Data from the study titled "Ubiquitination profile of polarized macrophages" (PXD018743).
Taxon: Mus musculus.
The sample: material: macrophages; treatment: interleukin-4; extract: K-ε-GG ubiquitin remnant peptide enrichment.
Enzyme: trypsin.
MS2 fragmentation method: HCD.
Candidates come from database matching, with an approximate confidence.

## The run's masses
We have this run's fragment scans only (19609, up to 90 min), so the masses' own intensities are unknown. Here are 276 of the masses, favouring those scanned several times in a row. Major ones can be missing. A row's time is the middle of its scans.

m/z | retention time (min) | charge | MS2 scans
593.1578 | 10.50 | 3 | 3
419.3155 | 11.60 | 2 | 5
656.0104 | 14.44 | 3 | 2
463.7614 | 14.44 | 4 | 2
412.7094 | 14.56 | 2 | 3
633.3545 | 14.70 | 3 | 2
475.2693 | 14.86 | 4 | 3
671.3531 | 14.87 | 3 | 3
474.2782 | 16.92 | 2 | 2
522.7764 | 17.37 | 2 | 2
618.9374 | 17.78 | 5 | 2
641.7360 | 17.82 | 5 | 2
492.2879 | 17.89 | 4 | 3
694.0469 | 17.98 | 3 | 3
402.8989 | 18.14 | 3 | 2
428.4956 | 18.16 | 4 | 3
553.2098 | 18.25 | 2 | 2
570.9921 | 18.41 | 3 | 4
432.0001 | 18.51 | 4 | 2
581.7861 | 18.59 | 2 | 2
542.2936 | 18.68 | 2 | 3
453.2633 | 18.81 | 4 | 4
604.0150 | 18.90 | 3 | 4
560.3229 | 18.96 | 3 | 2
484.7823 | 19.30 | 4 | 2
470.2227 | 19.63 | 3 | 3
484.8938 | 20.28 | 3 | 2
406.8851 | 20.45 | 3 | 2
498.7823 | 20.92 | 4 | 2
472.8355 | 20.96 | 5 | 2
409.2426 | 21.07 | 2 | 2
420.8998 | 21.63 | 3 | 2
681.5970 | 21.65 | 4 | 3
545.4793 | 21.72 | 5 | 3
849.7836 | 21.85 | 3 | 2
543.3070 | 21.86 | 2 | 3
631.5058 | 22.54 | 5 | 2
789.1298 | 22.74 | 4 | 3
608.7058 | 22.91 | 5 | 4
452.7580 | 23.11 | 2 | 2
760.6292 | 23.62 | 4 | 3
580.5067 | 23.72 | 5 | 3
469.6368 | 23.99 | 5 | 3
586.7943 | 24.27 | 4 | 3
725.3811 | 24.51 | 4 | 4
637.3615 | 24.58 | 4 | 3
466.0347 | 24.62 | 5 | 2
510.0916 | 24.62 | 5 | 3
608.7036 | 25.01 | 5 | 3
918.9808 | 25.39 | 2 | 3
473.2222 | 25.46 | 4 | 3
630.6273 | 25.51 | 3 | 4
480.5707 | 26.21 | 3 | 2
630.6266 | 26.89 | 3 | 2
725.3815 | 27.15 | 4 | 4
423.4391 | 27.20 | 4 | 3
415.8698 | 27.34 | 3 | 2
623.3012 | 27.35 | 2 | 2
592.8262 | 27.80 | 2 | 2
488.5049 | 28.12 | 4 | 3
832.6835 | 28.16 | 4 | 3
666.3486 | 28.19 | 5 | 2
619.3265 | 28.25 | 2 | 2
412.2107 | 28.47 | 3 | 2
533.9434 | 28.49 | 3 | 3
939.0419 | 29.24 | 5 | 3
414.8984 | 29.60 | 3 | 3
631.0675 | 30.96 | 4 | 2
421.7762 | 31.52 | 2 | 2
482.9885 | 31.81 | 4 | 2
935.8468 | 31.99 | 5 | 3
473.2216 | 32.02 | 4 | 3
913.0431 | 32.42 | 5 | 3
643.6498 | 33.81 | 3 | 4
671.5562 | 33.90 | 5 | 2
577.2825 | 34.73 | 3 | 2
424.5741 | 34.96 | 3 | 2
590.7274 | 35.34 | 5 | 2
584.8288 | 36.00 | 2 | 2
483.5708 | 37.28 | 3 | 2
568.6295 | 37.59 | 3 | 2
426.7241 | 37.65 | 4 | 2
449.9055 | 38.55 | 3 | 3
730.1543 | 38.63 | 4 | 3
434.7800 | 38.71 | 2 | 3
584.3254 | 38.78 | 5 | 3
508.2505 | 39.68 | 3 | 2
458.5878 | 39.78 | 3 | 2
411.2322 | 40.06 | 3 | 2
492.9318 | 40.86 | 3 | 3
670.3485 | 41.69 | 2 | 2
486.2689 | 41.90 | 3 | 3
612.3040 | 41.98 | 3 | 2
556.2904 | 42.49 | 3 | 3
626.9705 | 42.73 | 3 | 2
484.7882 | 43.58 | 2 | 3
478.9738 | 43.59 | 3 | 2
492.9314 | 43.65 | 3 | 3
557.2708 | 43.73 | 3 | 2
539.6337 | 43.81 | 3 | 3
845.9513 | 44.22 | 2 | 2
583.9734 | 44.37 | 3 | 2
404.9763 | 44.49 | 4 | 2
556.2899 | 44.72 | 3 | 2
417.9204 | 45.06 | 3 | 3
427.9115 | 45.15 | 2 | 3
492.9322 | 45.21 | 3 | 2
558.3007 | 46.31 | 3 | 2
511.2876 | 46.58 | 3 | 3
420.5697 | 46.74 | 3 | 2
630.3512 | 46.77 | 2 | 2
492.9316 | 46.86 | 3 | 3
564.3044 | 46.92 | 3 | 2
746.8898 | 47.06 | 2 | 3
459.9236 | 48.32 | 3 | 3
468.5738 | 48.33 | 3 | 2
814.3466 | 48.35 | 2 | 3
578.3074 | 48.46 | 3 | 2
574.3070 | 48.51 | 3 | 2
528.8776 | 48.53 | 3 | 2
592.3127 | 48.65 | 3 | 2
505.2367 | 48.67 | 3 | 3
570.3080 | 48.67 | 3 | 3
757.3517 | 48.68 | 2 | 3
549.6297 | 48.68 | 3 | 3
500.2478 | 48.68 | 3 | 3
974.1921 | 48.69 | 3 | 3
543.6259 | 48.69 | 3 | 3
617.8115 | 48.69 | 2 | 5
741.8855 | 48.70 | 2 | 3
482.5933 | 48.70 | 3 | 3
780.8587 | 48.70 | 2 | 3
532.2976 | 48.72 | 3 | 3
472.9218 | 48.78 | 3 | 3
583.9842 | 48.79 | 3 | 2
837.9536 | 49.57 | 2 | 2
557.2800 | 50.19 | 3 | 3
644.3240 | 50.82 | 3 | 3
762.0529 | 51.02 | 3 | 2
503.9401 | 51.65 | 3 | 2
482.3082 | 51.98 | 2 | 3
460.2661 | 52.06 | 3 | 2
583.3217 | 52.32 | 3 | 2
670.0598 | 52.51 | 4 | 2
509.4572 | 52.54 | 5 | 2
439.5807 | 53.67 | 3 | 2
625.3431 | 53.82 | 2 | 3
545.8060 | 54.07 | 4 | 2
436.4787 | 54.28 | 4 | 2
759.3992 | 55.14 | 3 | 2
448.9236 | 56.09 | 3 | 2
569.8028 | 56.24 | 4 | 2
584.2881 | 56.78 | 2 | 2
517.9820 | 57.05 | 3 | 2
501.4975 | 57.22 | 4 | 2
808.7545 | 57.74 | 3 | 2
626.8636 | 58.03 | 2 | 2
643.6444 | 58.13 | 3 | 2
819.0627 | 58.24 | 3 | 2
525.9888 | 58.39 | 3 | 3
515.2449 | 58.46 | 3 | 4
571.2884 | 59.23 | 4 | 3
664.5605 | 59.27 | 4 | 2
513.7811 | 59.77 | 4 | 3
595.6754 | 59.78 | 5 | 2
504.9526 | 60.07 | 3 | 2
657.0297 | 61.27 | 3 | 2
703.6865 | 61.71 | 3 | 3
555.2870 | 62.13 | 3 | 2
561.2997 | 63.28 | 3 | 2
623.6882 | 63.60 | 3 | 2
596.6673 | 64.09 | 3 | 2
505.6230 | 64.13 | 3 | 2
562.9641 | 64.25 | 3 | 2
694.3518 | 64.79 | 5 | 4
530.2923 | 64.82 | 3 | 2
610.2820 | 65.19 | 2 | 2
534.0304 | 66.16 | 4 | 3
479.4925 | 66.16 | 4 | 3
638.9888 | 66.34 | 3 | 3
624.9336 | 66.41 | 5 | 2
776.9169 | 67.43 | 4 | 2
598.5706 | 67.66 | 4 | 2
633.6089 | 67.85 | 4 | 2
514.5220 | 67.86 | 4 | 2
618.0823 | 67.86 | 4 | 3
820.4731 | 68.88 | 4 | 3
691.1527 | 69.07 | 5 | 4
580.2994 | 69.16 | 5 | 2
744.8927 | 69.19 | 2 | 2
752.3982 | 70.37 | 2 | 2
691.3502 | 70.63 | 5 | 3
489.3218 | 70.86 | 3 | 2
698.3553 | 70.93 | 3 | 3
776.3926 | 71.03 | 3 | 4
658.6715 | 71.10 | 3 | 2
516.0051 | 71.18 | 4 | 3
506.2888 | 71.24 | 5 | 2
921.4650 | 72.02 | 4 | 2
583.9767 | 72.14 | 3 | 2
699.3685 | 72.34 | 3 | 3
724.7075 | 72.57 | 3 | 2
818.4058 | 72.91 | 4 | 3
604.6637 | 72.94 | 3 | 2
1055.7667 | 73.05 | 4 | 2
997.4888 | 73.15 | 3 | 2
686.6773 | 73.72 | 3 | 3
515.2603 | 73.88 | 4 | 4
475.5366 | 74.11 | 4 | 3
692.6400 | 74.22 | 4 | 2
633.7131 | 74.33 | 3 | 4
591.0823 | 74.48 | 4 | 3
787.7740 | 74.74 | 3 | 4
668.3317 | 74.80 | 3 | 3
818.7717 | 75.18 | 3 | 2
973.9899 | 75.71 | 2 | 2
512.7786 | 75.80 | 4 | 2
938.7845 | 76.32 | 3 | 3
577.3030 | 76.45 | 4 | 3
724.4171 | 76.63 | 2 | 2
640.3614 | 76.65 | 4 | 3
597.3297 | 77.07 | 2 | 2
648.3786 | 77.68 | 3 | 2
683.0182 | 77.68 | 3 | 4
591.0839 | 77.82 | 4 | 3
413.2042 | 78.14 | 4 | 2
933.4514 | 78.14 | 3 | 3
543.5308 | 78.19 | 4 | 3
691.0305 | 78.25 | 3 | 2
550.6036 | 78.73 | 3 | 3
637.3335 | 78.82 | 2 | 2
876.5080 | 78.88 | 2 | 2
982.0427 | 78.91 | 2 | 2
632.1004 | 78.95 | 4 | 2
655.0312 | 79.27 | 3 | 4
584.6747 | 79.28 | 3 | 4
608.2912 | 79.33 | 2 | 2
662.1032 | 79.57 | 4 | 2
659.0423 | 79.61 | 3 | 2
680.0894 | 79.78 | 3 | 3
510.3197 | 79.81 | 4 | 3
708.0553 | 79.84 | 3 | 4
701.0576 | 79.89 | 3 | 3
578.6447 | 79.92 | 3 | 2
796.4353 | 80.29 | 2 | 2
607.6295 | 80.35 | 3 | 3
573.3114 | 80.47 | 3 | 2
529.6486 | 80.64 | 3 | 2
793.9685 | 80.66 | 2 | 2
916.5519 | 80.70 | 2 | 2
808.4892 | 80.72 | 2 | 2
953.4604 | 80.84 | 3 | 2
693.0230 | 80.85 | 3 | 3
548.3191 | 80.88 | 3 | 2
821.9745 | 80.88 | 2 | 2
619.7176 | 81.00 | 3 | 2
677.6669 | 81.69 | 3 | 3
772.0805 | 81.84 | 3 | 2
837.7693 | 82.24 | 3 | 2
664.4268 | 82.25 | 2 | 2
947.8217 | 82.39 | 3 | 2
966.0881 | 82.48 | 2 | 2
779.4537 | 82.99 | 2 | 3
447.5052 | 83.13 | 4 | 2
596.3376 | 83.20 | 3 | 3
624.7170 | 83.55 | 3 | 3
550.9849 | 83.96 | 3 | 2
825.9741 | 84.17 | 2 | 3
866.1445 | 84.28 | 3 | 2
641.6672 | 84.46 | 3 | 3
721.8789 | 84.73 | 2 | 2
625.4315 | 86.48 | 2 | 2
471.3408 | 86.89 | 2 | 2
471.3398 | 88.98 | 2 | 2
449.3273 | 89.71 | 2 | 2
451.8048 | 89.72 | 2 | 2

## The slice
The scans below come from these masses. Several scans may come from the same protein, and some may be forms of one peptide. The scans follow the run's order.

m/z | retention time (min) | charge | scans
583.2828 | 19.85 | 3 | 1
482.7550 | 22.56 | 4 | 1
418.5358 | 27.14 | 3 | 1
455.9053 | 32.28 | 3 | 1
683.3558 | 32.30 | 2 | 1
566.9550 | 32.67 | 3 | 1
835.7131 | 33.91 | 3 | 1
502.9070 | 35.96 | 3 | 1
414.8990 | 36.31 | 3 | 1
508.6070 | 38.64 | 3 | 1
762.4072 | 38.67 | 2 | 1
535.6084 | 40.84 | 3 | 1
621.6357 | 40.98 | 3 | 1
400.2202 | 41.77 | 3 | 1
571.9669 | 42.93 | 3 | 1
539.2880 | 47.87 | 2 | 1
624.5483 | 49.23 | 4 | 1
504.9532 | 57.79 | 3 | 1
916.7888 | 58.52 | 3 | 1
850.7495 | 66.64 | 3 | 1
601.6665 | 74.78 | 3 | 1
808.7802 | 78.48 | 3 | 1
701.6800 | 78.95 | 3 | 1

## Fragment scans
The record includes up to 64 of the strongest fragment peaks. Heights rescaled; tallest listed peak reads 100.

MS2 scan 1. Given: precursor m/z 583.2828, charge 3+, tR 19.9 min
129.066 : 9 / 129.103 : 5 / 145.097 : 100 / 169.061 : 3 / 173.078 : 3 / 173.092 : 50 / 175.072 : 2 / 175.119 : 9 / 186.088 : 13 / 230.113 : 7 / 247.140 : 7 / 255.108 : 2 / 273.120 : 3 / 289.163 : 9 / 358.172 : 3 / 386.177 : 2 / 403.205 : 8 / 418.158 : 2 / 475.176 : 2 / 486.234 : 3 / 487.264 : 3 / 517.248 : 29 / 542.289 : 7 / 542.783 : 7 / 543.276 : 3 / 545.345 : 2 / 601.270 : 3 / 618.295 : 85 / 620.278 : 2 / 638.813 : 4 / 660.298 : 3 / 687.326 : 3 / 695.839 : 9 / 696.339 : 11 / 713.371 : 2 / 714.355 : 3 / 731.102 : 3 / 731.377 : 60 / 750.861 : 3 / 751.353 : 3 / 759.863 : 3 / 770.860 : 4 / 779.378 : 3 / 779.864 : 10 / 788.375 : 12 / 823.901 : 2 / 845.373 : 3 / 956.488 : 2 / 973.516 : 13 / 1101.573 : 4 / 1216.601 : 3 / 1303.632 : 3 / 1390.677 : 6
Explained peaks: a2 at 145.10, y5 at 618.30, y6 at 731.38, b2 at 173.09, y4 at 517.25, y7 at 973.52, int(GQ) at 186.09, y13^2+ at 788.38, y11^2+ iso1 at 696.34, y13-NH3^2+ at 779.86, y11^2+ at 695.84, int(AG) at 129.07, y1 at 175.12, y2 at 289.16, y3 at 403.21, y8-NH3^2+ at 542.78, b3 at 230.11, y8-H2O^2+ at 542.29, y11 at 1390.68, y8 at 1101.57, b4 at 358.17, y5-NH3 at 601.27, y9 at 1216.60, y13-H2O^2+ at 779.38, int(GQS) at 273.12, y12-NH3^2+ at 751.35, y12^2+ at 759.86, y10 at 1303.63, y6-NH3 at 714.36, y11-NH3^2+ at 687.33, y12-H2O^2+ at 750.86, y7^2+ at 487.26, y14^2+ at 823.90, y7-NH3 at 956.49, y6-H2O at 713.37, int(QSSD) at 418.16, y3-NH3 at 386.18, int(GQS-H2O) at 255.11, int(SS) at 175.07
Peptide candidates:
1) TAGQSSDQK(gg)LTNNNR (confidence 0.99)

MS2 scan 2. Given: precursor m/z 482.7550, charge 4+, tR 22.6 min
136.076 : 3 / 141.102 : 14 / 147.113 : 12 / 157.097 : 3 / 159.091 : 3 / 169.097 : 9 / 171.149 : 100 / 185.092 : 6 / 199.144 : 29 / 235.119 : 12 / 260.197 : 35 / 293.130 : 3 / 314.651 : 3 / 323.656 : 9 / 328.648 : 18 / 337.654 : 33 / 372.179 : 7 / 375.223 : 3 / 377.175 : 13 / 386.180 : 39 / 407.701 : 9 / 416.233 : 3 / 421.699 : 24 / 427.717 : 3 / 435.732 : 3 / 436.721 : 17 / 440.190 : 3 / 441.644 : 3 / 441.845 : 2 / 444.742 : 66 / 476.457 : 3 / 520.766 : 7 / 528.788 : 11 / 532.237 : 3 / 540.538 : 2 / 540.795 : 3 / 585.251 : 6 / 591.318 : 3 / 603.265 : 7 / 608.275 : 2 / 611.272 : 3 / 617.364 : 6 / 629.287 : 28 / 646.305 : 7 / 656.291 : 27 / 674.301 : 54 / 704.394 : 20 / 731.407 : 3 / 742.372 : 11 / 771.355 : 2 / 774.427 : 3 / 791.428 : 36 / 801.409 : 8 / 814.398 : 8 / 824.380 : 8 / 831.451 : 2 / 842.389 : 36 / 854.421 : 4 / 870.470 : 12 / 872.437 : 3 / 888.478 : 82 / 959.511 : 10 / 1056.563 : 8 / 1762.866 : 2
Explained peaks: a2 at 171.15, y7 at 888.48, y7^2+ at 444.74, y6 at 791.43, y2 at 260.20, b2 at 199.14, int(PSSK(gg)D) at 629.29, y5 at 704.39, b9^2+ at 436.72, int(AP-CO) at 141.10, int(PH) at 235.12, y7-H2O at 870.47, y1 at 147.11, int(PSSK(gg)DL) at 742.37, y9^2+ at 528.79, y8 at 959.51, int(AP) at 169.10, y9 at 1056.56, b11^2+ at 520.77, int(PHHSGS) at 603.27, int(PHH) at 372.18, int(PS) at 185.09, y4 at 617.36, b9-H2O at 854.42, b9 at 872.44, int(PS-CO) at 157.10, int(SSK(gg)D) at 532.24, y7-H2O^2+ at 435.73, y3 at 375.22, b9-H2O^2+ at 427.72
Peptide candidates:
1) VVPHHSGSAPAPSSK(gg)DLK (confidence 0.99)

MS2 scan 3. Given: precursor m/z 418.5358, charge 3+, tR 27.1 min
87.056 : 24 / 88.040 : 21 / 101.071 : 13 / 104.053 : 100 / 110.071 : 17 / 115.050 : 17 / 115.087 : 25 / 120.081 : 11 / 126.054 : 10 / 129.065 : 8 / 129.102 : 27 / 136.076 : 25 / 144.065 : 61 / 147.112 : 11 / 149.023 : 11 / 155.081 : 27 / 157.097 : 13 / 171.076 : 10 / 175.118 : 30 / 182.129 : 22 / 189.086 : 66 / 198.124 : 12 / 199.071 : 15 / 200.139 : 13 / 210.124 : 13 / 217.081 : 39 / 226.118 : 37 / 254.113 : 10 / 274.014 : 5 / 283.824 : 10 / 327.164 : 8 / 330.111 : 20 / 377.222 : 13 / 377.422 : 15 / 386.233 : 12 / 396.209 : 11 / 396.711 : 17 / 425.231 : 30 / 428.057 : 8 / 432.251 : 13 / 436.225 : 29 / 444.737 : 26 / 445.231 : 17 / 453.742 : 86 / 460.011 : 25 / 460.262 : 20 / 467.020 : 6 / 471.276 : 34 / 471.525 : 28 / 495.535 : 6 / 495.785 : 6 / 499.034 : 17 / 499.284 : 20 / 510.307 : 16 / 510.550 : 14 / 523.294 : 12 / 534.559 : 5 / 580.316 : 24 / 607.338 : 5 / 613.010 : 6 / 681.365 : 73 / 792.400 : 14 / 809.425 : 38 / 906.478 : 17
Explained peaks: imm M at 104.05, y6^2+ at 453.74, y4 at 681.37, a2 at 189.09, b2 at 217.08, y5 at 809.43, int(PQ) at 226.12, y1 at 175.12, y6-H2O^2+ at 444.74, imm Y at 136.08, y3 at 580.32, a1 at 88.04, b3-H2O at 330.11, y6 at 906.48, y6-NH3^2+ at 445.23, b2-H2O at 199.07, y5-NH3 at 792.40, imm Q at 101.07, int(PQ-CO) at 198.12, y5-H2O^2+ at 396.21, int(PQT) at 327.16
Peptide candidates:
1) DTMPQTYK(gg)R (confidence 0.99)

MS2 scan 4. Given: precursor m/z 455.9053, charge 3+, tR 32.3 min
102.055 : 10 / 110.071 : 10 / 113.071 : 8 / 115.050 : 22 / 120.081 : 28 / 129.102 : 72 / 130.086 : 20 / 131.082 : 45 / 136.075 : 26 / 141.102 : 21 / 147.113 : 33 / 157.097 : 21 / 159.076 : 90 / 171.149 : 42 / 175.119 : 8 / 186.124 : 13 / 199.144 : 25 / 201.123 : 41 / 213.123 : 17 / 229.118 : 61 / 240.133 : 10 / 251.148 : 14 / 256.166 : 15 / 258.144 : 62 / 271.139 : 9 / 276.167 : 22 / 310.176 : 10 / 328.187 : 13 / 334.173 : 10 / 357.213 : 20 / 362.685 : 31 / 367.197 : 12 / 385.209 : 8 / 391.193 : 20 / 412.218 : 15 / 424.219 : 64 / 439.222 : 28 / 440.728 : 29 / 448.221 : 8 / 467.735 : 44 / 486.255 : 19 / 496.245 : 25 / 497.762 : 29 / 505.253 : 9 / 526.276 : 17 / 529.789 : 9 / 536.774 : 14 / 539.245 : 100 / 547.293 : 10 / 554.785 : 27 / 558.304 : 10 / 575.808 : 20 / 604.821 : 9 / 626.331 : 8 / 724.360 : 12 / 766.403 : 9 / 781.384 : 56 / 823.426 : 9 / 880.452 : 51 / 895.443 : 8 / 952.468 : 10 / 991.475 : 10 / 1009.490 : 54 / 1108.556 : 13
Explained peaks: y5 at 539.25, b2 at 159.08, y1-H2O at 129.10, y4 at 424.22, b3 at 258.14, int(VE) at 229.12, y6 at 781.38, y8 at 1009.49, y7 at 880.45, a2 at 131.08, int(VV-CO) at 171.15, int(VE-CO) at 201.12, y1 at 147.11, y7^2+ at 440.73, y9^2+ at 554.79, imm Y at 136.08, int(VV) at 199.14, y8-H2O^2+ at 496.25, int(GG) at 115.05, int(GV) at 157.10, b4 at 357.21, y1-NH3 at 130.09, y6^2+ at 391.19, b5 at 486.26, int(GVV) at 256.17, y9 at 1108.56, int(VVE) at 328.19, y3 at 367.20, y2 at 310.18, b3-H2O at 240.13, imm E at 102.06, y8-H2O at 991.48, y8^2+ at 505.25, int(GVVE) at 385.21
Peptide candidates:
1) TGVVEVK(gg)DGGYK (confidence 0.99)

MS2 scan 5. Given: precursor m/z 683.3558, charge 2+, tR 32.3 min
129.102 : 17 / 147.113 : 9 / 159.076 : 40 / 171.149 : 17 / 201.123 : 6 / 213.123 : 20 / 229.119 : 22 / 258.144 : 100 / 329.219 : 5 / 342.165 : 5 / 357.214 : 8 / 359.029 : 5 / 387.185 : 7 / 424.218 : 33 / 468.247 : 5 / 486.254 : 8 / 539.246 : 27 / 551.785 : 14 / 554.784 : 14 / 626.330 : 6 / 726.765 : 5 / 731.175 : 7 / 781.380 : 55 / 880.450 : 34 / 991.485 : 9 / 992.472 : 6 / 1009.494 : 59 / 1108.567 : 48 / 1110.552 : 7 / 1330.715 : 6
Same neutral mass as scan 4, in a different charge state and at about the same time. The peaks in common include scan 4's y1, y4, y5, y6, y7, y8, y9 and y9^2+.
Explained peaks: b3 at 258.14, y8 at 1009.49, y6 at 781.38, y9 at 1108.57, b2 at 159.08, y7 at 880.45, y4 at 424.22, y5 at 539.25, int(VE) at 229.12, y1-H2O at 129.10, y9^2+ at 554.78, y8-H2O at 991.49, y1 at 147.11, b4 at 357.21, b5 at 486.25, y8-NH3 at 992.47, int(VE-CO) at 201.12, b5-H2O at 468.25, a4 at 329.22
Peptide candidates:
1) TGVVEVK(gg)DGGYK (confidence 0.99)

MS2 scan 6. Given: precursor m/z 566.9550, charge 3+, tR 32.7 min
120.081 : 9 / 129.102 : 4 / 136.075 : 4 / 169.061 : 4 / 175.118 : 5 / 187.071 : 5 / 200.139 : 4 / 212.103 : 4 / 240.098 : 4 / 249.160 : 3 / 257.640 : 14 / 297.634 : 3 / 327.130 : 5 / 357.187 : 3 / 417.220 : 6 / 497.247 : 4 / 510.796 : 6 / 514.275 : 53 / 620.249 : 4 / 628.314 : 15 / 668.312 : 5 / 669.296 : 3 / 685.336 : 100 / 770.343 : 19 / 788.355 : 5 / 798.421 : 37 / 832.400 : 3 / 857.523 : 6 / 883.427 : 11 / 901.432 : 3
Explained peaks: y6 at 685.34, y4 at 514.28, y7 at 798.42, b7-H2O at 770.34, y5 at 628.31, y4^2+ at 257.64, b8-H2O at 883.43, y3 at 417.22, y6-NH3 at 668.31, b4-H2O at 327.13, y1 at 175.12, b7 at 788.36, b2 at 187.07, b3-H2O at 240.10, b2-H2O at 169.06, int(NP) at 212.10, y4-NH3 at 497.25, int(K(gg)N) at 357.19, b8 at 901.43
Peptide candidates:
1) EGASSK(gg)NILGNPNQR (confidence 0.99)

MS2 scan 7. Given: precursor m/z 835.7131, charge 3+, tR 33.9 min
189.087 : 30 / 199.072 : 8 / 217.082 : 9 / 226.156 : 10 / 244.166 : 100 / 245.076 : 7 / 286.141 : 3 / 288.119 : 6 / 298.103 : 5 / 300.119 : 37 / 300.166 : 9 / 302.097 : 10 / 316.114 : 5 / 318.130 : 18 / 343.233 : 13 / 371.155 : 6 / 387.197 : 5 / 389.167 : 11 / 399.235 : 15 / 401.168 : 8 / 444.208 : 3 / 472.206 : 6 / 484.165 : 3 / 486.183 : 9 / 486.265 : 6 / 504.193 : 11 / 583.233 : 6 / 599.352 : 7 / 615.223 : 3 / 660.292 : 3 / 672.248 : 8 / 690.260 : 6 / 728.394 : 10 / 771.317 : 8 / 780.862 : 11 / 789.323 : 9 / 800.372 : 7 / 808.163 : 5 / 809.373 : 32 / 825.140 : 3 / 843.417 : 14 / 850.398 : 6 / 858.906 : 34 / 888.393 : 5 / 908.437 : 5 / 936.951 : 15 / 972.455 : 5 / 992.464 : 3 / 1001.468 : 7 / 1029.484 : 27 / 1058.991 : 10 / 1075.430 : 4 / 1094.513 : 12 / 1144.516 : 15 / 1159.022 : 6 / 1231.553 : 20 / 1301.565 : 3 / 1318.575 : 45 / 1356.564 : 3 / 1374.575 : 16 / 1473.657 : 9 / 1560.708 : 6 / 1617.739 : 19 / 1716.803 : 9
Explained peaks: y2 at 244.17, y12 at 1318.58, b3-H2O at 300.12, y15^2+ at 858.91, y14^2+ at 809.37, b2 at 189.09, y9 at 1029.48, y11 at 1231.55, y14 at 1617.74, b3 at 318.13, y10 at 1144.52, y17^2+ at 936.95, int(VGK(gg)) at 399.24, y7 at 843.42, y3 at 343.23, y20^2+ at 1094.51, y13^2+ at 780.86, b5 at 504.19, b4 at 389.17, y19^2+ at 1058.99, y2-H2O at 226.16, int(DEG) at 302.10, y6 at 728.39, y15 at 1716.80, b8 at 789.32, int(SE) at 217.08, int(GK(gg)) at 300.17, b5-H2O at 486.18, int(SE-H2O) at 199.07, b7-H2O at 672.25, int(DEGV) at 401.17, b8-H2O at 771.32, y5 at 599.35, int(DE) at 245.08, y18^2+ at 1001.47, y14-H2O^2+ at 800.37, int(VGK(gg)S) at 486.27, y21^2+ at 1159.02, y13 at 1560.71, b7 at 690.26, y15-NH3^2+ at 850.40, int(SEA) at 288.12, b4-H2O at 371.16, int(GK(gg)S) at 387.20, y8 at 972.46, y16^2+ at 908.44, int(EAD-H2O) at 298.10, b9 at 888.39, int(EAD) at 316.11, int(EGV) at 286.14, b6-H2O at 615.22, y12-NH3 at 1301.57, y18-H2O^2+ at 992.46
Peptide candidates:
1) TSEADEGVVGK(gg)SSDGEDEQQVPK (confidence 0.99)

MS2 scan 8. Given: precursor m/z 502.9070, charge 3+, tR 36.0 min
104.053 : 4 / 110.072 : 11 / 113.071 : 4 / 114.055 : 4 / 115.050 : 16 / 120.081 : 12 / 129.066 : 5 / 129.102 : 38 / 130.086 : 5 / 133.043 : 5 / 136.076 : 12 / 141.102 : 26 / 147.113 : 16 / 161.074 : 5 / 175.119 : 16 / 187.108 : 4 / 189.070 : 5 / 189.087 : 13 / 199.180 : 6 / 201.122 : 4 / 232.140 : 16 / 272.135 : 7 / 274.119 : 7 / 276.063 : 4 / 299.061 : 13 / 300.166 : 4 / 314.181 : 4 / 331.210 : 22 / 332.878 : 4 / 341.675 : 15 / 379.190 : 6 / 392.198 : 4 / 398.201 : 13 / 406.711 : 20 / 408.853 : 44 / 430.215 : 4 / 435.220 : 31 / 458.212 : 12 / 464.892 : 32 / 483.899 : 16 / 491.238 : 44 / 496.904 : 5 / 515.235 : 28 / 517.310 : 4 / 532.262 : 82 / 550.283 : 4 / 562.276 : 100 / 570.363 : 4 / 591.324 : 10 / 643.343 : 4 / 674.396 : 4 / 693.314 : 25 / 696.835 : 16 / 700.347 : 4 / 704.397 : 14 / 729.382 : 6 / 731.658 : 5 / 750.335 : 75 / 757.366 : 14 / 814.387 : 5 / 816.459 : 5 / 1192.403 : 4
Explained peaks: y5 at 562.28, y7 at 750.34, y4 at 491.24, b4 at 515.24, y6 at 693.31, y3 at 331.21, y2 at 232.14, y1 at 175.12, b5 at 757.37, b3 at 458.21, b2 at 272.14, a5 at 729.38, b5^2+ at 379.19, int(GM-CO) at 161.07, b6 at 814.39, int(GM) at 189.07, parent-H2O^3+ at 496.90, imm C(cam) at 133.04, imm M at 104.05, y3-NH3 at 314.18, a3 at 430.22, int(GK(gg)) at 300.17
Peptide candidates:
1) RDWGK(gg)GMAC(cam)VGR (confidence 0.99)

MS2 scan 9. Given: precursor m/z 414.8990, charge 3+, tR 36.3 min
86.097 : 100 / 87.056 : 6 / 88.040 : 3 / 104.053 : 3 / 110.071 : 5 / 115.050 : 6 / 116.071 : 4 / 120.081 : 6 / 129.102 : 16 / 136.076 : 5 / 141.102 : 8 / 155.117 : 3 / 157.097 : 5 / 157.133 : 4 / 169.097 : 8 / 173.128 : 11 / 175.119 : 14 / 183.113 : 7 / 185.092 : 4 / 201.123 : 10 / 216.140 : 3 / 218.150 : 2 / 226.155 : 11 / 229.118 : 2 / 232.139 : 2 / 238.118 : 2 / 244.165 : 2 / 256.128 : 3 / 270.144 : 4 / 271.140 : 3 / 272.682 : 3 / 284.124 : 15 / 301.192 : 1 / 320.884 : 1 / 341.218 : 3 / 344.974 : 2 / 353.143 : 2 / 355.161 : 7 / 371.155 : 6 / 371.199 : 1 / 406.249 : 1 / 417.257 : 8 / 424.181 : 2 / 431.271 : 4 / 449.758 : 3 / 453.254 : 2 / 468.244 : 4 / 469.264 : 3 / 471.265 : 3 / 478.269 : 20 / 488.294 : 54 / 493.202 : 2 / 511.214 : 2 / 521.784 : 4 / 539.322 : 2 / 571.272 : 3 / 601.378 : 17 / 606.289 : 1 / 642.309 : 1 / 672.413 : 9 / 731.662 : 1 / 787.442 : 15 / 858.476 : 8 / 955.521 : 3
Explained peaks: imm L/I at 86.10, y3 at 488.29, y8^2+ at 478.27, y4 at 601.38, y6 at 787.44, int(PAD) at 284.12, y1 at 175.12, a2 at 173.13, b2 at 201.12, y5 at 672.41, y7 at 858.48, y2 at 417.26, int(PA) at 169.10, int(PA-CO) at 141.10, b2-H2O at 183.11, int(PADA) at 355.16, int(SPAD) at 371.16, int(SP-CO) at 157.10, int(PADAI) at 468.24, y9^2+ at 521.78, int(SP) at 185.09, b3-H2O at 270.14, int(SPA) at 256.13, y3-NH3 at 471.27, y8-H2O^2+ at 469.26, imm D at 88.04, b6 at 571.27, int(SPA-H2O) at 238.12, b7 at 642.31, y4^2+ at 301.19
Peptide candidates:
1) LSSPADAIAK(gg)R (confidence 0.99)

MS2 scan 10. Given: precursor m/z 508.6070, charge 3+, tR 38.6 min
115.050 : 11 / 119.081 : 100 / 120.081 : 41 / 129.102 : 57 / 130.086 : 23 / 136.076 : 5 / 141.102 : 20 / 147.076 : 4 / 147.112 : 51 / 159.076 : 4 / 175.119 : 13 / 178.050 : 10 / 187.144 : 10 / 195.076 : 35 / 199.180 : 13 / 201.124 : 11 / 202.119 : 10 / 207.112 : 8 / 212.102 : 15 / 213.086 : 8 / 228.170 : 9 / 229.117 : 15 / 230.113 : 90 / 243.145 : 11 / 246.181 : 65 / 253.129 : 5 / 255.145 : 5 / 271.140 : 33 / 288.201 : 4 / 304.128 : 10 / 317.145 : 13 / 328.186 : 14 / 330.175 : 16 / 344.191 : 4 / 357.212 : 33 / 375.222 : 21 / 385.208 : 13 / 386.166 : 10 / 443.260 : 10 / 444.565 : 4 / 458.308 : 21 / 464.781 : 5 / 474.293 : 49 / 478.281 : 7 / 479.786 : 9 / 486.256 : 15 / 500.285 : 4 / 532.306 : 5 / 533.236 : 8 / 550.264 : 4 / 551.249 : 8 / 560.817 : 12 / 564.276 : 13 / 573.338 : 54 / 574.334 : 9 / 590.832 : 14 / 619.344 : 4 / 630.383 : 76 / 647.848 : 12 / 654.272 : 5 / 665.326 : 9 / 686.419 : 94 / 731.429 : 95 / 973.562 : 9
Explained peaks: y7 at 731.43, b2 at 230.11, y6 at 630.38, y2 at 246.18, y1-H2O at 129.10, y1 at 147.11, y4 at 474.29, imm F at 120.08, y3-H2O at 357.21, y1-NH3 at 130.09, y3 at 375.22, b2-H2O at 212.10, int(VE) at 229.12, int(VVE) at 328.19, int(SSFK(gg)) at 564.28, int(GVVE) at 385.21, b3 at 317.15, y9^2+ at 560.82, y11^2+ at 647.85, int(VE-CO) at 201.12, b4-H2O at 386.17, a2 at 202.12, y8 at 973.56, y2-H2O at 228.17, b5-H2O at 533.24, b5 at 551.25, b2-NH3 at 213.09, y8-H2O^2+ at 478.28, int(TG) at 159.08, int(K(gg)T) at 344.19, int(K(gg)TGV) at 500.29
Peptide candidates:
1) TQSSFK(gg)TGVVEVK (confidence 0.99)

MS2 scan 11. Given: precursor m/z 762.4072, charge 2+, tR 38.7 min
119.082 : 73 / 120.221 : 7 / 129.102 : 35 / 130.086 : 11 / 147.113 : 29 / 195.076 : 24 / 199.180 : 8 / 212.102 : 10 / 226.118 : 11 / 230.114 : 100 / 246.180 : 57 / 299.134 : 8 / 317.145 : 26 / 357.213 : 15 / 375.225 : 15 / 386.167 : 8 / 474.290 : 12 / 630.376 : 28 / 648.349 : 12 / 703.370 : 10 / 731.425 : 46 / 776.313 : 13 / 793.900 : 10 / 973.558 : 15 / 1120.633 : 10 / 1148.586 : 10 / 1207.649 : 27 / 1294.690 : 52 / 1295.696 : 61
Same neutral mass as scan 10, at another charge and at about the same time. Recurring here: that scan's b3, y1, y2, y3, y4, y6, y7 and y8.
Explained peaks: b2 at 230.11, y11 iso1 at 1295.70, y2 at 246.18, y11 at 1294.69, y7 at 731.43, y1-H2O at 129.10, y1 at 147.11, y6 at 630.38, y10 at 1207.65, b3 at 317.15, y8 at 973.56, y3 at 375.23, y3-H2O at 357.21, y4 at 474.29, y1-NH3 at 130.09, b2-H2O at 212.10, y9 at 1120.63, y12-NH3^2+ at 703.37, b3-H2O at 299.13, b4-H2O at 386.17
Peptide candidates:
1) TQSSFK(gg)TGVVEVK (confidence 0.99)

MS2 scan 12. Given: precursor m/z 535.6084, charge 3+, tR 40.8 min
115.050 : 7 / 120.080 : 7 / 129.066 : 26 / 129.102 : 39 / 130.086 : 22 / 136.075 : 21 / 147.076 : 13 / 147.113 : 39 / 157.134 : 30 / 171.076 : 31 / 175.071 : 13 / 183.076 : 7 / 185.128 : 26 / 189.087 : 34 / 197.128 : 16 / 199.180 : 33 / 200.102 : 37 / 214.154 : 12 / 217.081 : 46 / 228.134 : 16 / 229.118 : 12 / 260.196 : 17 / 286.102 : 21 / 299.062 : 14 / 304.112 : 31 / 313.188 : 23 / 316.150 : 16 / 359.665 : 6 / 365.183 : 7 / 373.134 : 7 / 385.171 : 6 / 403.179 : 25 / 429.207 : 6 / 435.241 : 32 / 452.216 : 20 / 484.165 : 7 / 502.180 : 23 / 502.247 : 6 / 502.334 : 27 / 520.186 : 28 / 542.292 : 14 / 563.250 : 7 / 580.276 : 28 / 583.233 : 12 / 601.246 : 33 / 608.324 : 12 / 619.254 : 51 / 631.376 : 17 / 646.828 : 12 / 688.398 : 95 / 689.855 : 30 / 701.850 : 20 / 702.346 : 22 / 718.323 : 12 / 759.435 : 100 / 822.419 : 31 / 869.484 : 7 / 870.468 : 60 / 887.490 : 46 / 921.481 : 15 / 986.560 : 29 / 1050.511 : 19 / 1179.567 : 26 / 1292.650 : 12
Explained peaks: y6 at 759.44, y5 at 688.40, y7-NH3 at 870.47, b6 at 619.25, b2 at 217.08, y7 at 887.49, y1-H2O at 129.10, y1 at 147.11, int(QA) at 200.10, a2 at 189.09, b6-H2O at 601.25, y7-H2O^2+ at 435.24, b3 at 304.11, y8 at 986.56, b5 at 520.19, y3 at 502.33, int(AG) at 129.07, int(SSEV) at 403.18, b5-H2O at 502.18, y1-NH3 at 130.09, b3-H2O at 286.10, y4 at 631.38, y2 at 260.20, int(VQ) at 228.13, int(SEV) at 316.15, int(GEK(gg)L) at 542.29, int(SS-CO) at 147.08, int(SS) at 175.07, b7 at 718.32, int(EV) at 229.12, b4-H2O at 373.13, y7-H2O at 869.48, int(GEK(gg)) at 429.21
Peptide candidates:
1) TDSSEVVQAGEK(gg)LK (confidence 0.99)

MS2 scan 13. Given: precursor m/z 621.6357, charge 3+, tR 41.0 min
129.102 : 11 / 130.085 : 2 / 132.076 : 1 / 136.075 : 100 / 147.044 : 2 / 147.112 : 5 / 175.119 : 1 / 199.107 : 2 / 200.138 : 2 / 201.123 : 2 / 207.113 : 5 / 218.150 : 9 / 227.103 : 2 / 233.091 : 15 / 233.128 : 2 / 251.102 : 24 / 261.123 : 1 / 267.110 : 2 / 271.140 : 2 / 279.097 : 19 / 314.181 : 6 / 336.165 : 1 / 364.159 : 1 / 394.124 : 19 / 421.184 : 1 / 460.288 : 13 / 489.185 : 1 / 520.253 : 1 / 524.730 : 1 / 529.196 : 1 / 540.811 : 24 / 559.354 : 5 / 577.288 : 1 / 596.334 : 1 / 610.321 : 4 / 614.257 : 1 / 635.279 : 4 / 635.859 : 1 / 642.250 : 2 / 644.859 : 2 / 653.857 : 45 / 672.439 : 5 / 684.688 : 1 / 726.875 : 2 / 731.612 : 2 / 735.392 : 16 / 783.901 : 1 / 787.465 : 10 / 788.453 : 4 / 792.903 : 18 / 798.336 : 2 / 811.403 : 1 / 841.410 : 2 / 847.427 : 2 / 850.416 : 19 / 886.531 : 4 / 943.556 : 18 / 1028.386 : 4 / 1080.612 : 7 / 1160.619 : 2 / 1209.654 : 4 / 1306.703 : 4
Explained peaks: imm Y at 136.08, y11^2+ at 653.86, y9^2+ at 540.81, a2 at 251.10, y14^2+ at 850.42, b2 at 279.10, b3 at 394.12, y13^2+ at 792.90, y8 at 943.56, y12^2+ at 735.39, y3 at 460.29, y1-H2O at 129.10, y6 at 787.47, y2 at 218.15, y9 at 1080.61, int(K(gg)A) at 314.18, y1 at 147.11, y4 at 559.35, y5 at 672.44, y7 at 886.53, int(PEHGVD) at 635.28, y11 at 1306.70, y10 at 1209.65, int(PE) at 227.10, y11-H2O^2+ at 644.86, y1-NH3 at 130.09, y2-H2O at 200.14, y14-H2O^2+ at 841.41, int(YP-CO) at 233.13, int(EH) at 267.11, y2-NH3 at 201.12, int(PE-CO) at 199.11, y12-NH3^2+ at 726.88, y13-H2O^2+ at 783.90, int(PEH) at 364.16, int(PEHGV) at 520.25, int(PEHG) at 421.18, b8^2+ at 489.19, int(YP) at 261.12
Peptide candidates:
1) YDDYPEHGVDIVK(gg)AK (confidence 0.99)

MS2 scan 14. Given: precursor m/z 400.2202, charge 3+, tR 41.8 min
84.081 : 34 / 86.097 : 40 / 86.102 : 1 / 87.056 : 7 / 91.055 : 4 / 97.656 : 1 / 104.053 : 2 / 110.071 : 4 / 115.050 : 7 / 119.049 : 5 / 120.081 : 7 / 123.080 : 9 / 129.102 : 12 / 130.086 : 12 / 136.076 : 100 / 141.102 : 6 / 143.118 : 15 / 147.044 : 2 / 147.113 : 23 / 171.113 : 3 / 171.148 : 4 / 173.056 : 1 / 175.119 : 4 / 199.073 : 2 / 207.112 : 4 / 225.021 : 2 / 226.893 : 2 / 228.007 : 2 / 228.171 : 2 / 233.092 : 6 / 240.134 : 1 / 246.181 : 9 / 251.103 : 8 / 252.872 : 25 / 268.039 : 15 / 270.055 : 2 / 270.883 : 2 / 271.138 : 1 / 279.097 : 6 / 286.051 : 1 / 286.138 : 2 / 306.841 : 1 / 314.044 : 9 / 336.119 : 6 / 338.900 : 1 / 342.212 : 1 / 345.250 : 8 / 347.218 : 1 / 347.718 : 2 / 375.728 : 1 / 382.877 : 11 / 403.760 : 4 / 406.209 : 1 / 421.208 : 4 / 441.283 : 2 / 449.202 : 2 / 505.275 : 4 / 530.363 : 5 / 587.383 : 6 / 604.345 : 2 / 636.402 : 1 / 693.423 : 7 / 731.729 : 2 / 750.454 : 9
Explained peaks: imm Y at 136.08, imm L/I at 86.10, imm K-NH3 at 84.08, y1 at 147.11, int(GI-CO) at 143.12, y1-H2O at 129.10, y1-NH3 at 130.09, y2 at 246.18, y5 at 750.45, a2 at 251.10, y3 at 345.25, b3 at 336.12, y4 at 587.38, b2 at 279.10, int(YK(gg)V) at 505.28, a4 at 421.21, int(GI) at 171.11, int(DGI) at 286.14, int(YK(gg)VV) at 604.35, b4 at 449.20, int(K(gg)VV) at 441.28, y2-H2O at 228.17, int(YK(gg)) at 406.21, int(K(gg)V) at 342.21, int(DG) at 173.06, y5^2+ at 375.73
Peptide candidates:
1) YDGIYK(gg)VVK (confidence 0.99)

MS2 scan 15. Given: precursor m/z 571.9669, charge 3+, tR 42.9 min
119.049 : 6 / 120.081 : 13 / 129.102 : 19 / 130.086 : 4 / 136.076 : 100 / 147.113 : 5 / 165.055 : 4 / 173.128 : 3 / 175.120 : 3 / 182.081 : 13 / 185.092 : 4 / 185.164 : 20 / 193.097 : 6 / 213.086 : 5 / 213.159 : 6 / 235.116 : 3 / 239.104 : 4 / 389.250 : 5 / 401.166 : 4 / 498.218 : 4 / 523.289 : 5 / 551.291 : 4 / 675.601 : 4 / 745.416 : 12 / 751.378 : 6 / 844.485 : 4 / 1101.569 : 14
Explained peaks: a2 at 185.16, y1-H2O at 129.10, y8 at 1101.57, y5 at 745.42, b2 at 213.16, y2 at 389.25, y1 at 147.11, y8^2+ at 551.29, y6 at 844.49, int(PDTS) at 401.17, y1-NH3 at 130.09, int(PDTSP) at 498.22
Peptide candidates:
1) VLPDTSPC(cam)VDQLK(gg)K (confidence 0.90)

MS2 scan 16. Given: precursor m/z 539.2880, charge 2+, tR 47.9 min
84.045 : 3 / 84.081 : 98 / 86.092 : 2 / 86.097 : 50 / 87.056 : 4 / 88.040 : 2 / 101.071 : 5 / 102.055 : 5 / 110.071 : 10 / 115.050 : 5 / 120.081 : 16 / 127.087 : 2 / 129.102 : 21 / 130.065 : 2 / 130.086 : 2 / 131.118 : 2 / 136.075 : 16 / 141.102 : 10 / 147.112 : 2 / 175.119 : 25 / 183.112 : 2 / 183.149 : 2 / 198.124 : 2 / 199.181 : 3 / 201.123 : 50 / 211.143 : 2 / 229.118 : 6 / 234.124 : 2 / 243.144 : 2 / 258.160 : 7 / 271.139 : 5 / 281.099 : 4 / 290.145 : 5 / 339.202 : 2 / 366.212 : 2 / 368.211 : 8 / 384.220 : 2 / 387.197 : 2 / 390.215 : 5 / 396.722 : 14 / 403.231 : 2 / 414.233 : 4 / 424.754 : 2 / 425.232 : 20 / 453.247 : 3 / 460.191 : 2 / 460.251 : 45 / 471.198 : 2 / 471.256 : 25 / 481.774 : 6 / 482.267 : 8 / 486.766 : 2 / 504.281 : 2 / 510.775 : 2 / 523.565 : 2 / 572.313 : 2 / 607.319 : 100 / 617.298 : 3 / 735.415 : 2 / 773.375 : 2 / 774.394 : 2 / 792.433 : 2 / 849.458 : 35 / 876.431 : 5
Explained peaks: y5 at 607.32, imm L/I at 86.10, a2 at 201.12, y4 at 460.25, y6 at 849.46, y1 at 175.12, b3 at 471.26, y6^2+ at 425.23, imm F at 120.08, b2 at 229.12, y7^2+ at 481.77, y2 at 290.15, int(K(gg)F) at 390.22, b3-H2O at 453.25, a1 at 88.04, y3 at 403.23
Peptide candidates:
1) DLK(gg)FGIDR (confidence 0.99)

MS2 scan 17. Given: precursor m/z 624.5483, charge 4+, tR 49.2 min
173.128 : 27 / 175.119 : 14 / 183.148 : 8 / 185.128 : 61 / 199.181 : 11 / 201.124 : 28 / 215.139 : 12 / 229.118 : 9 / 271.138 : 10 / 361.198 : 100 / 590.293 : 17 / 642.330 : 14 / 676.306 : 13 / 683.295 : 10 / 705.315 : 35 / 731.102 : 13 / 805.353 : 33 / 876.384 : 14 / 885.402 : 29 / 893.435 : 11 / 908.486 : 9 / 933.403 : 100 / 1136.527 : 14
Explained peaks: y8 at 933.40, y2 at 361.20, b2 at 185.13, y6 at 805.35, y7 at 876.38, y1 at 175.12, y5 at 676.31
Peptide candidates:
1) ALALNC(cam)HSPINEK(gg)GAEAEDWR (confidence 0.90)

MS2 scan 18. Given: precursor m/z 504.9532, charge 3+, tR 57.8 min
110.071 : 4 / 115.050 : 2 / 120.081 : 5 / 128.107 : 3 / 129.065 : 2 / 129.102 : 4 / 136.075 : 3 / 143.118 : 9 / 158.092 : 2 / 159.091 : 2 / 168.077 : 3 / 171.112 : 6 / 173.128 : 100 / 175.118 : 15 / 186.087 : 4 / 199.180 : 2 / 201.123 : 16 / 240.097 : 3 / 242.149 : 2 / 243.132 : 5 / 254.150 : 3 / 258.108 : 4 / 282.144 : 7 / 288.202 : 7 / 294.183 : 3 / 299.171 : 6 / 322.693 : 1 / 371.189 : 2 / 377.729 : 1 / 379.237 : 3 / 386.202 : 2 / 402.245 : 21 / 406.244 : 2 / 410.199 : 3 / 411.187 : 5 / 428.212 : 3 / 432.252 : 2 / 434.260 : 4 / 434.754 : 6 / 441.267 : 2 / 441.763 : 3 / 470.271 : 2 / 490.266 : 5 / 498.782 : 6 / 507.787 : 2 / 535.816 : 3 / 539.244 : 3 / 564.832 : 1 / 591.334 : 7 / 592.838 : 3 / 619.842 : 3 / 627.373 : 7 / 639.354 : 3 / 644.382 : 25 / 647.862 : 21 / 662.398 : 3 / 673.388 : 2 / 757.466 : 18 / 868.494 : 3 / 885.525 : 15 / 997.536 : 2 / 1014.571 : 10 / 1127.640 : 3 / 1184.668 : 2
Explained peaks: a2 at 173.13, y4 at 644.38, y3 at 402.25, y10-H2O^2+ at 647.86, y5 at 757.47, b2 at 201.12, y1 at 175.12, y6 at 885.53, y7 at 1014.57, int(GL-CO) at 143.12, y2 at 288.20, y7-H2O^2+ at 498.78, y6-NH3^2+ at 434.75, int(LQG) at 299.17, int(GL) at 171.11, int(LE) at 243.13, int(EQ) at 258.11, int(QG) at 186.09, int(QGLE) at 428.21, y6-NH3 at 868.49, int(EQ-H2O) at 240.10, y9^2+ at 592.84, y5^2+ at 379.24, y8 at 1127.64, y9 at 1184.67, y7^2+ at 507.79, int(LK(gg)N) at 470.27, y7-NH3 at 997.54, int(LQ) at 242.15, y1-NH3 at 158.09, b4 at 386.20, int(LEQ) at 371.19, y4^2+ at 322.69
Peptide candidates:
1) SLQGLEQLK(gg)NLR (confidence 0.99)

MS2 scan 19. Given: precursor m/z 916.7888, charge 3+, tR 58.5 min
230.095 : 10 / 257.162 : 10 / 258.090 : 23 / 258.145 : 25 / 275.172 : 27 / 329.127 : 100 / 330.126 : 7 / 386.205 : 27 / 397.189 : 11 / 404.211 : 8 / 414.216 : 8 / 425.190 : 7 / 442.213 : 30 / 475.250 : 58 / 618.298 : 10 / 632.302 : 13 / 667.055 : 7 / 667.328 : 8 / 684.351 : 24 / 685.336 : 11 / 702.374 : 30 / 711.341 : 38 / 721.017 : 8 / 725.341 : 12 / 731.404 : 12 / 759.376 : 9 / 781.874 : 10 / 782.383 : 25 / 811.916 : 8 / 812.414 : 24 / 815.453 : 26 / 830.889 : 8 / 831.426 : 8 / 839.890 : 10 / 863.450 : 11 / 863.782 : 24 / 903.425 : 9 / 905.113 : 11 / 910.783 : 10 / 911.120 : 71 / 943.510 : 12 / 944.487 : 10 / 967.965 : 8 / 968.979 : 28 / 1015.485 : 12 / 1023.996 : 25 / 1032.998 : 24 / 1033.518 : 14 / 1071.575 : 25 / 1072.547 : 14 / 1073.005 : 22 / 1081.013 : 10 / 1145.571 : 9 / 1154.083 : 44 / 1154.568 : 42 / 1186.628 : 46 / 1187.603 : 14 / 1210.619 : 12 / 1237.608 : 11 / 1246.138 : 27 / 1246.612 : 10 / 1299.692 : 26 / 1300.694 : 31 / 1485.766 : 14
Explained peaks: b3 at 329.13, parent-NH3^3+ at 911.12, y4 at 475.25, y18^2+ at 1154.08, y11 iso1 at 1300.69, b4 at 442.21, y6 at 702.37, y16^2+ at 968.98, y20^2+ at 1246.14, y2 at 275.17, y3-H2O at 386.21, y11 at 1299.69, y7 at 815.45, y9 at 1071.58, y2-NH3 at 258.15, b16^2+ at 1024.00, y21^3+ iso1 at 863.78, b6 at 812.41, y17^2+ at 1033.00, b5 at 684.35, b2 at 258.09, y12 at 1485.77, b10^2+ at 632.30, b16-NH3^2+ at 1015.49, b11^2+ at 725.34, y8 at 943.51, y19^2+ at 1210.62, b20^2+ at 1237.61, y21^3+ at 863.45, b17^2+ at 1081.01, a2 at 230.10, b12^2+ at 781.87, parent-H2O^3+ at 910.78, y2-H2O at 257.16, y18-NH3^2+ at 1145.57, b14^2+ at 903.43, y3 at 404.21, a4 at 414.22, b5-NH3 at 667.33, b13-NH3^2+ at 830.89, y13^2+ at 811.92
Peptide candidates:
1) C(cam)PALK(gg)QAQDHWLDQQLNIAEQK (confidence 0.99)

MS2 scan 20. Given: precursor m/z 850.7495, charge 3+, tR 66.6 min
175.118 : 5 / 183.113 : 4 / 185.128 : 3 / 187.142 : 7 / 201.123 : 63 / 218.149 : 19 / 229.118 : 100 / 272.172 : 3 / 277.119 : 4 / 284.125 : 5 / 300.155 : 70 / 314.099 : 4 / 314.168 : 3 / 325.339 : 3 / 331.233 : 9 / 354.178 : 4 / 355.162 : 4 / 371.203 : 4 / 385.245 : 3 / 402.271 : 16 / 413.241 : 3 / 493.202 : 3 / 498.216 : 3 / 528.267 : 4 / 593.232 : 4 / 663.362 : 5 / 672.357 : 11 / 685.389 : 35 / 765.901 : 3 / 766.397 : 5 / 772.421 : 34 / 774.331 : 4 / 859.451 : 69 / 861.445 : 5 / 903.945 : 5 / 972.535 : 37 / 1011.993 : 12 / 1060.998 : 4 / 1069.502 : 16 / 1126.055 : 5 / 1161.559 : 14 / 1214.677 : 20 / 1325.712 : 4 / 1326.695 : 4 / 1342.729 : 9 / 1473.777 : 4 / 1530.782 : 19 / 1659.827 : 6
Explained peaks: b2 at 229.12, b3 at 300.16, y9 at 859.45, a2 at 201.12, y10 at 972.54, y7 at 685.39, y8 at 772.42, y11 at 1214.68, y2 at 218.15, y14 at 1530.78, y4 at 402.27, y19^2+ at 1069.50, y21^2+ at 1161.56, y18^2+ at 1011.99, y3 at 331.23, y12 at 1342.73, y15 at 1659.83, y16^2+ at 903.95, int(PAD) at 284.13, y14^2+ iso1 at 766.40, y20^2+ at 1126.06, y12-NH3^2+ at 663.36, b5 at 528.27, y13 at 1473.78, y19-NH3^2+ at 1061.00, y12-NH3 at 1325.71, int(EF) at 277.12, int(PADA) at 355.16, int(QK(gg)) at 371.20, y4-NH3 at 385.25, y14^2+ at 765.90, b4 at 413.24, int(AL) at 185.13
Peptide candidates:
1) VEALDSEFEGMQK(gg)LSSPADAIAK (confidence 0.99)

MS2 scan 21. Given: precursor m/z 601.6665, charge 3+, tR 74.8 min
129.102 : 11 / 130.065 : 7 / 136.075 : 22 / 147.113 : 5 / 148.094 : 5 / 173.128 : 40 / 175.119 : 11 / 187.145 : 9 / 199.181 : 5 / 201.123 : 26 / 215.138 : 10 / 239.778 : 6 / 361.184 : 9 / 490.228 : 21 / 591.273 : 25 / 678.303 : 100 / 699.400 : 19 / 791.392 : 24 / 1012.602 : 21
Explained peaks: y6 at 678.30, a2 at 173.13, b2 at 201.12, y5 at 591.27, y7 at 791.39, b8 at 1012.60, y4 at 490.23, y1 at 175.12, int(TL) at 215.14, y3 at 361.18, int(TL-CO) at 187.15
Peptide candidates:
1) SLIK(gg)TLELISTEGER (confidence 0.99)

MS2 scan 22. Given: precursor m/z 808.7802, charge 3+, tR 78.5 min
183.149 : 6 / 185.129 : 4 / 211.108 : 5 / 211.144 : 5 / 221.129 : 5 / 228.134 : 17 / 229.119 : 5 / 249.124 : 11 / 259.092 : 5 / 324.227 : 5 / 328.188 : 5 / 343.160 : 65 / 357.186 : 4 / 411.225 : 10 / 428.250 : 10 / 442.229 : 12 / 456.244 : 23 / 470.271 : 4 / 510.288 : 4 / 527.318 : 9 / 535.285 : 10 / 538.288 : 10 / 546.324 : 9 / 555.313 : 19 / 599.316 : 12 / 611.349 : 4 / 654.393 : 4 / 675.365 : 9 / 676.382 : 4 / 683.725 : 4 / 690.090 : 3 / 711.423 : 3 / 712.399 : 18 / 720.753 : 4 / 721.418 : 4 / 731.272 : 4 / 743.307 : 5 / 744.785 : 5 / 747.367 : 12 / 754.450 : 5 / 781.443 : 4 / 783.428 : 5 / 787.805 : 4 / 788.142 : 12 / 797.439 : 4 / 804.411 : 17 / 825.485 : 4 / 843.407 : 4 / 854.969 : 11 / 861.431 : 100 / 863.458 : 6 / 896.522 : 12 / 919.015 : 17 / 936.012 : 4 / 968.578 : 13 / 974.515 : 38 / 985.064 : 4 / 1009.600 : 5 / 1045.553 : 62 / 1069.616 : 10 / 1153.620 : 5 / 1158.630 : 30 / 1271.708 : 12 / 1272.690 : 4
Explained peaks: y8 at 861.43, b3 at 343.16, y10 at 1045.55, y9 at 974.52, y11 at 1158.63, b4 at 456.24, b5 at 555.31, b2 at 228.13, y7 at 804.41, int(LENK(gg)) at 599.32, int(NDLV) at 442.23, y12 at 1271.71, b5-NH3 at 538.29, a4 at 428.25, y5 at 546.32, y6 at 675.37, a5 at 527.32, int(EE) at 259.09, b9 at 1153.62, int(DLV) at 328.19, b2-NH3 at 211.11, int(DL) at 229.12, int(NK(gg)L) at 470.27, int(NK(gg)) at 357.19, int(IA) at 185.13, b7 at 797.44
Peptide candidates:
1) LNDLVLENK(gg)LIALGEENATLK (confidence 0.99)

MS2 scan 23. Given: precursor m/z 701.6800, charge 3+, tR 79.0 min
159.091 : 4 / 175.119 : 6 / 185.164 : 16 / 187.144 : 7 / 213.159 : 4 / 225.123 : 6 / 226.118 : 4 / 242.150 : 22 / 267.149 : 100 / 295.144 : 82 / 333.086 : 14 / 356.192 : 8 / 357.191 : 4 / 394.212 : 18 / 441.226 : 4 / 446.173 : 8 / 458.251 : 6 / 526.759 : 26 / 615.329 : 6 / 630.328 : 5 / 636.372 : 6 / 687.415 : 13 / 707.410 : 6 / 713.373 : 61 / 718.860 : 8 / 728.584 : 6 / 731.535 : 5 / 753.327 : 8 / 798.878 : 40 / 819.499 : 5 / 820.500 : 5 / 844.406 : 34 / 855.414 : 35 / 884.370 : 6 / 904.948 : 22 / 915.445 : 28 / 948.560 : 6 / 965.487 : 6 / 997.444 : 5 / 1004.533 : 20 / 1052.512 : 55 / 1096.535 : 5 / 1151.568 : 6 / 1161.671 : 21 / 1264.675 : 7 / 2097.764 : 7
Explained peaks: a2 at 267.15, b2 at 295.14, y6 at 713.37, y9 at 1052.51, y14^2+ at 798.88, y15^2+ at 855.41, y7 at 844.41, y8 at 915.45, y9^2+ at 526.76, y16^2+ at 904.95, b3 at 394.21, int(VL-CO) at 185.16, int(C(cam)GD) at 333.09, int(LC(cam)GD) at 446.17, y13^2+ at 718.86, y11 at 1264.68, y10 at 1151.57, y3 at 458.25, y1 at 175.12, y3-NH3 at 441.23, int(VL) at 213.16, y6^2+ at 357.19, imm W at 159.09
Peptide candidates:
1) FFVLC(cam)GDLVHAMPGTPWR (confidence 0.99)

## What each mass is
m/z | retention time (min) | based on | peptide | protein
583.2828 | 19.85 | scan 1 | TAGQSSDQK(gg)LTNNNR | Uhrf1
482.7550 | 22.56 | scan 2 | VVPHHSGSAPAPSSK(gg)DLK | Hlx
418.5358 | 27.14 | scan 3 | DTMPQTYK(gg)R | Hlx
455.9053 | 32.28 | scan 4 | TGVVEVK(gg)DGGYK | Nfil3
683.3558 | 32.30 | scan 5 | TGVVEVK(gg)DGGYK | Nfil3
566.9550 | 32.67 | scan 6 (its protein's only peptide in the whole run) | EGASSK(gg)NILGNPNQR | Samd9l (rests on one peptide)
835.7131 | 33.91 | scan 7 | TSEADEGVVGK(gg)SSDGEDEQQVPK | Nfil3
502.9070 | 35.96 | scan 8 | RDWGK(gg)GMAC(cam)VGR | Uhrf1
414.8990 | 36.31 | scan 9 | LSSPADAIAK(gg)R | Nfil3
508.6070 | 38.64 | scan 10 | TQSSFK(gg)TGVVEVK | Nfil3
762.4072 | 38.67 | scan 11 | TQSSFK(gg)TGVVEVK | Nfil3
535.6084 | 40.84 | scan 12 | TDSSEVVQAGEK(gg)LK | Uhrf1
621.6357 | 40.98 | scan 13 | YDDYPEHGVDIVK(gg)AK | Uhrf1
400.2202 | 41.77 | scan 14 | YDGIYK(gg)VVK | Uhrf1 (or a close relative)
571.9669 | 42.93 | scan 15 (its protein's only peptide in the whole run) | VLPDTSPC(cam)VDQLK(gg)K | Pot1 (rests on one peptide)
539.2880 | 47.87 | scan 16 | DLK(gg)FGIDR | Hlx
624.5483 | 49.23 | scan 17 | ALALNC(cam)HSPINEK(gg)GAEAEDWR | Uhrf1
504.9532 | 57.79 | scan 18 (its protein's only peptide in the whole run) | SLQGLEQLK(gg)NLR | Stk11ip (rests on one peptide)
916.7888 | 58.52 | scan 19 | C(cam)PALK(gg)QAQDHWLDQQLNIAEQK | Cpped1
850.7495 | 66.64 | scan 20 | VEALDSEFEGMQK(gg)LSSPADAIAK | Nfil3
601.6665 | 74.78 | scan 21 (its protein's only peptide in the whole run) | SLIK(gg)TLELISTEGER | Nup214 (rests on one peptide)
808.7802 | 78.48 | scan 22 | LNDLVLENK(gg)LIALGEENATLK | Nfil3
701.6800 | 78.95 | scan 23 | FFVLC(cam)GDLVHAMPGTPWR | Cpped1

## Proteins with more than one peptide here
- Scans 1, 8, 12, 13, 14 and 17: 6 peptides of E3 ubiquitin-protein ligase UHRF1 (Uhrf1, Q8VDF2). These scans cover residues 184-198, 370-383, 400-411, 497-532 and 559-567 of its 782 residues. 1 of the peptides could also come from a close relative.
- Scans 2, 3 and 16: 3 peptides of H2.0-like homeobox protein (Hlx, Q61670). These scans cover residues 155-177 and 263-271 of its 476 residues.
- Scans 4, 5, 7, 9, 10, 11, 20 and 22: 6 peptides of Nuclear factor interleukin-3-regulated protein (Nfil3, O08750). These scans cover residues 96-116, 274-296, 338-361 and 407-424 of its 462 residues.
- Scans 19 and 23: 2 peptides of Serine/threonine-protein phosphatase CPPED1 (Cpped1, Q8BFS6). These scans cover residues 84-101 and 174-195 of its 312 residues.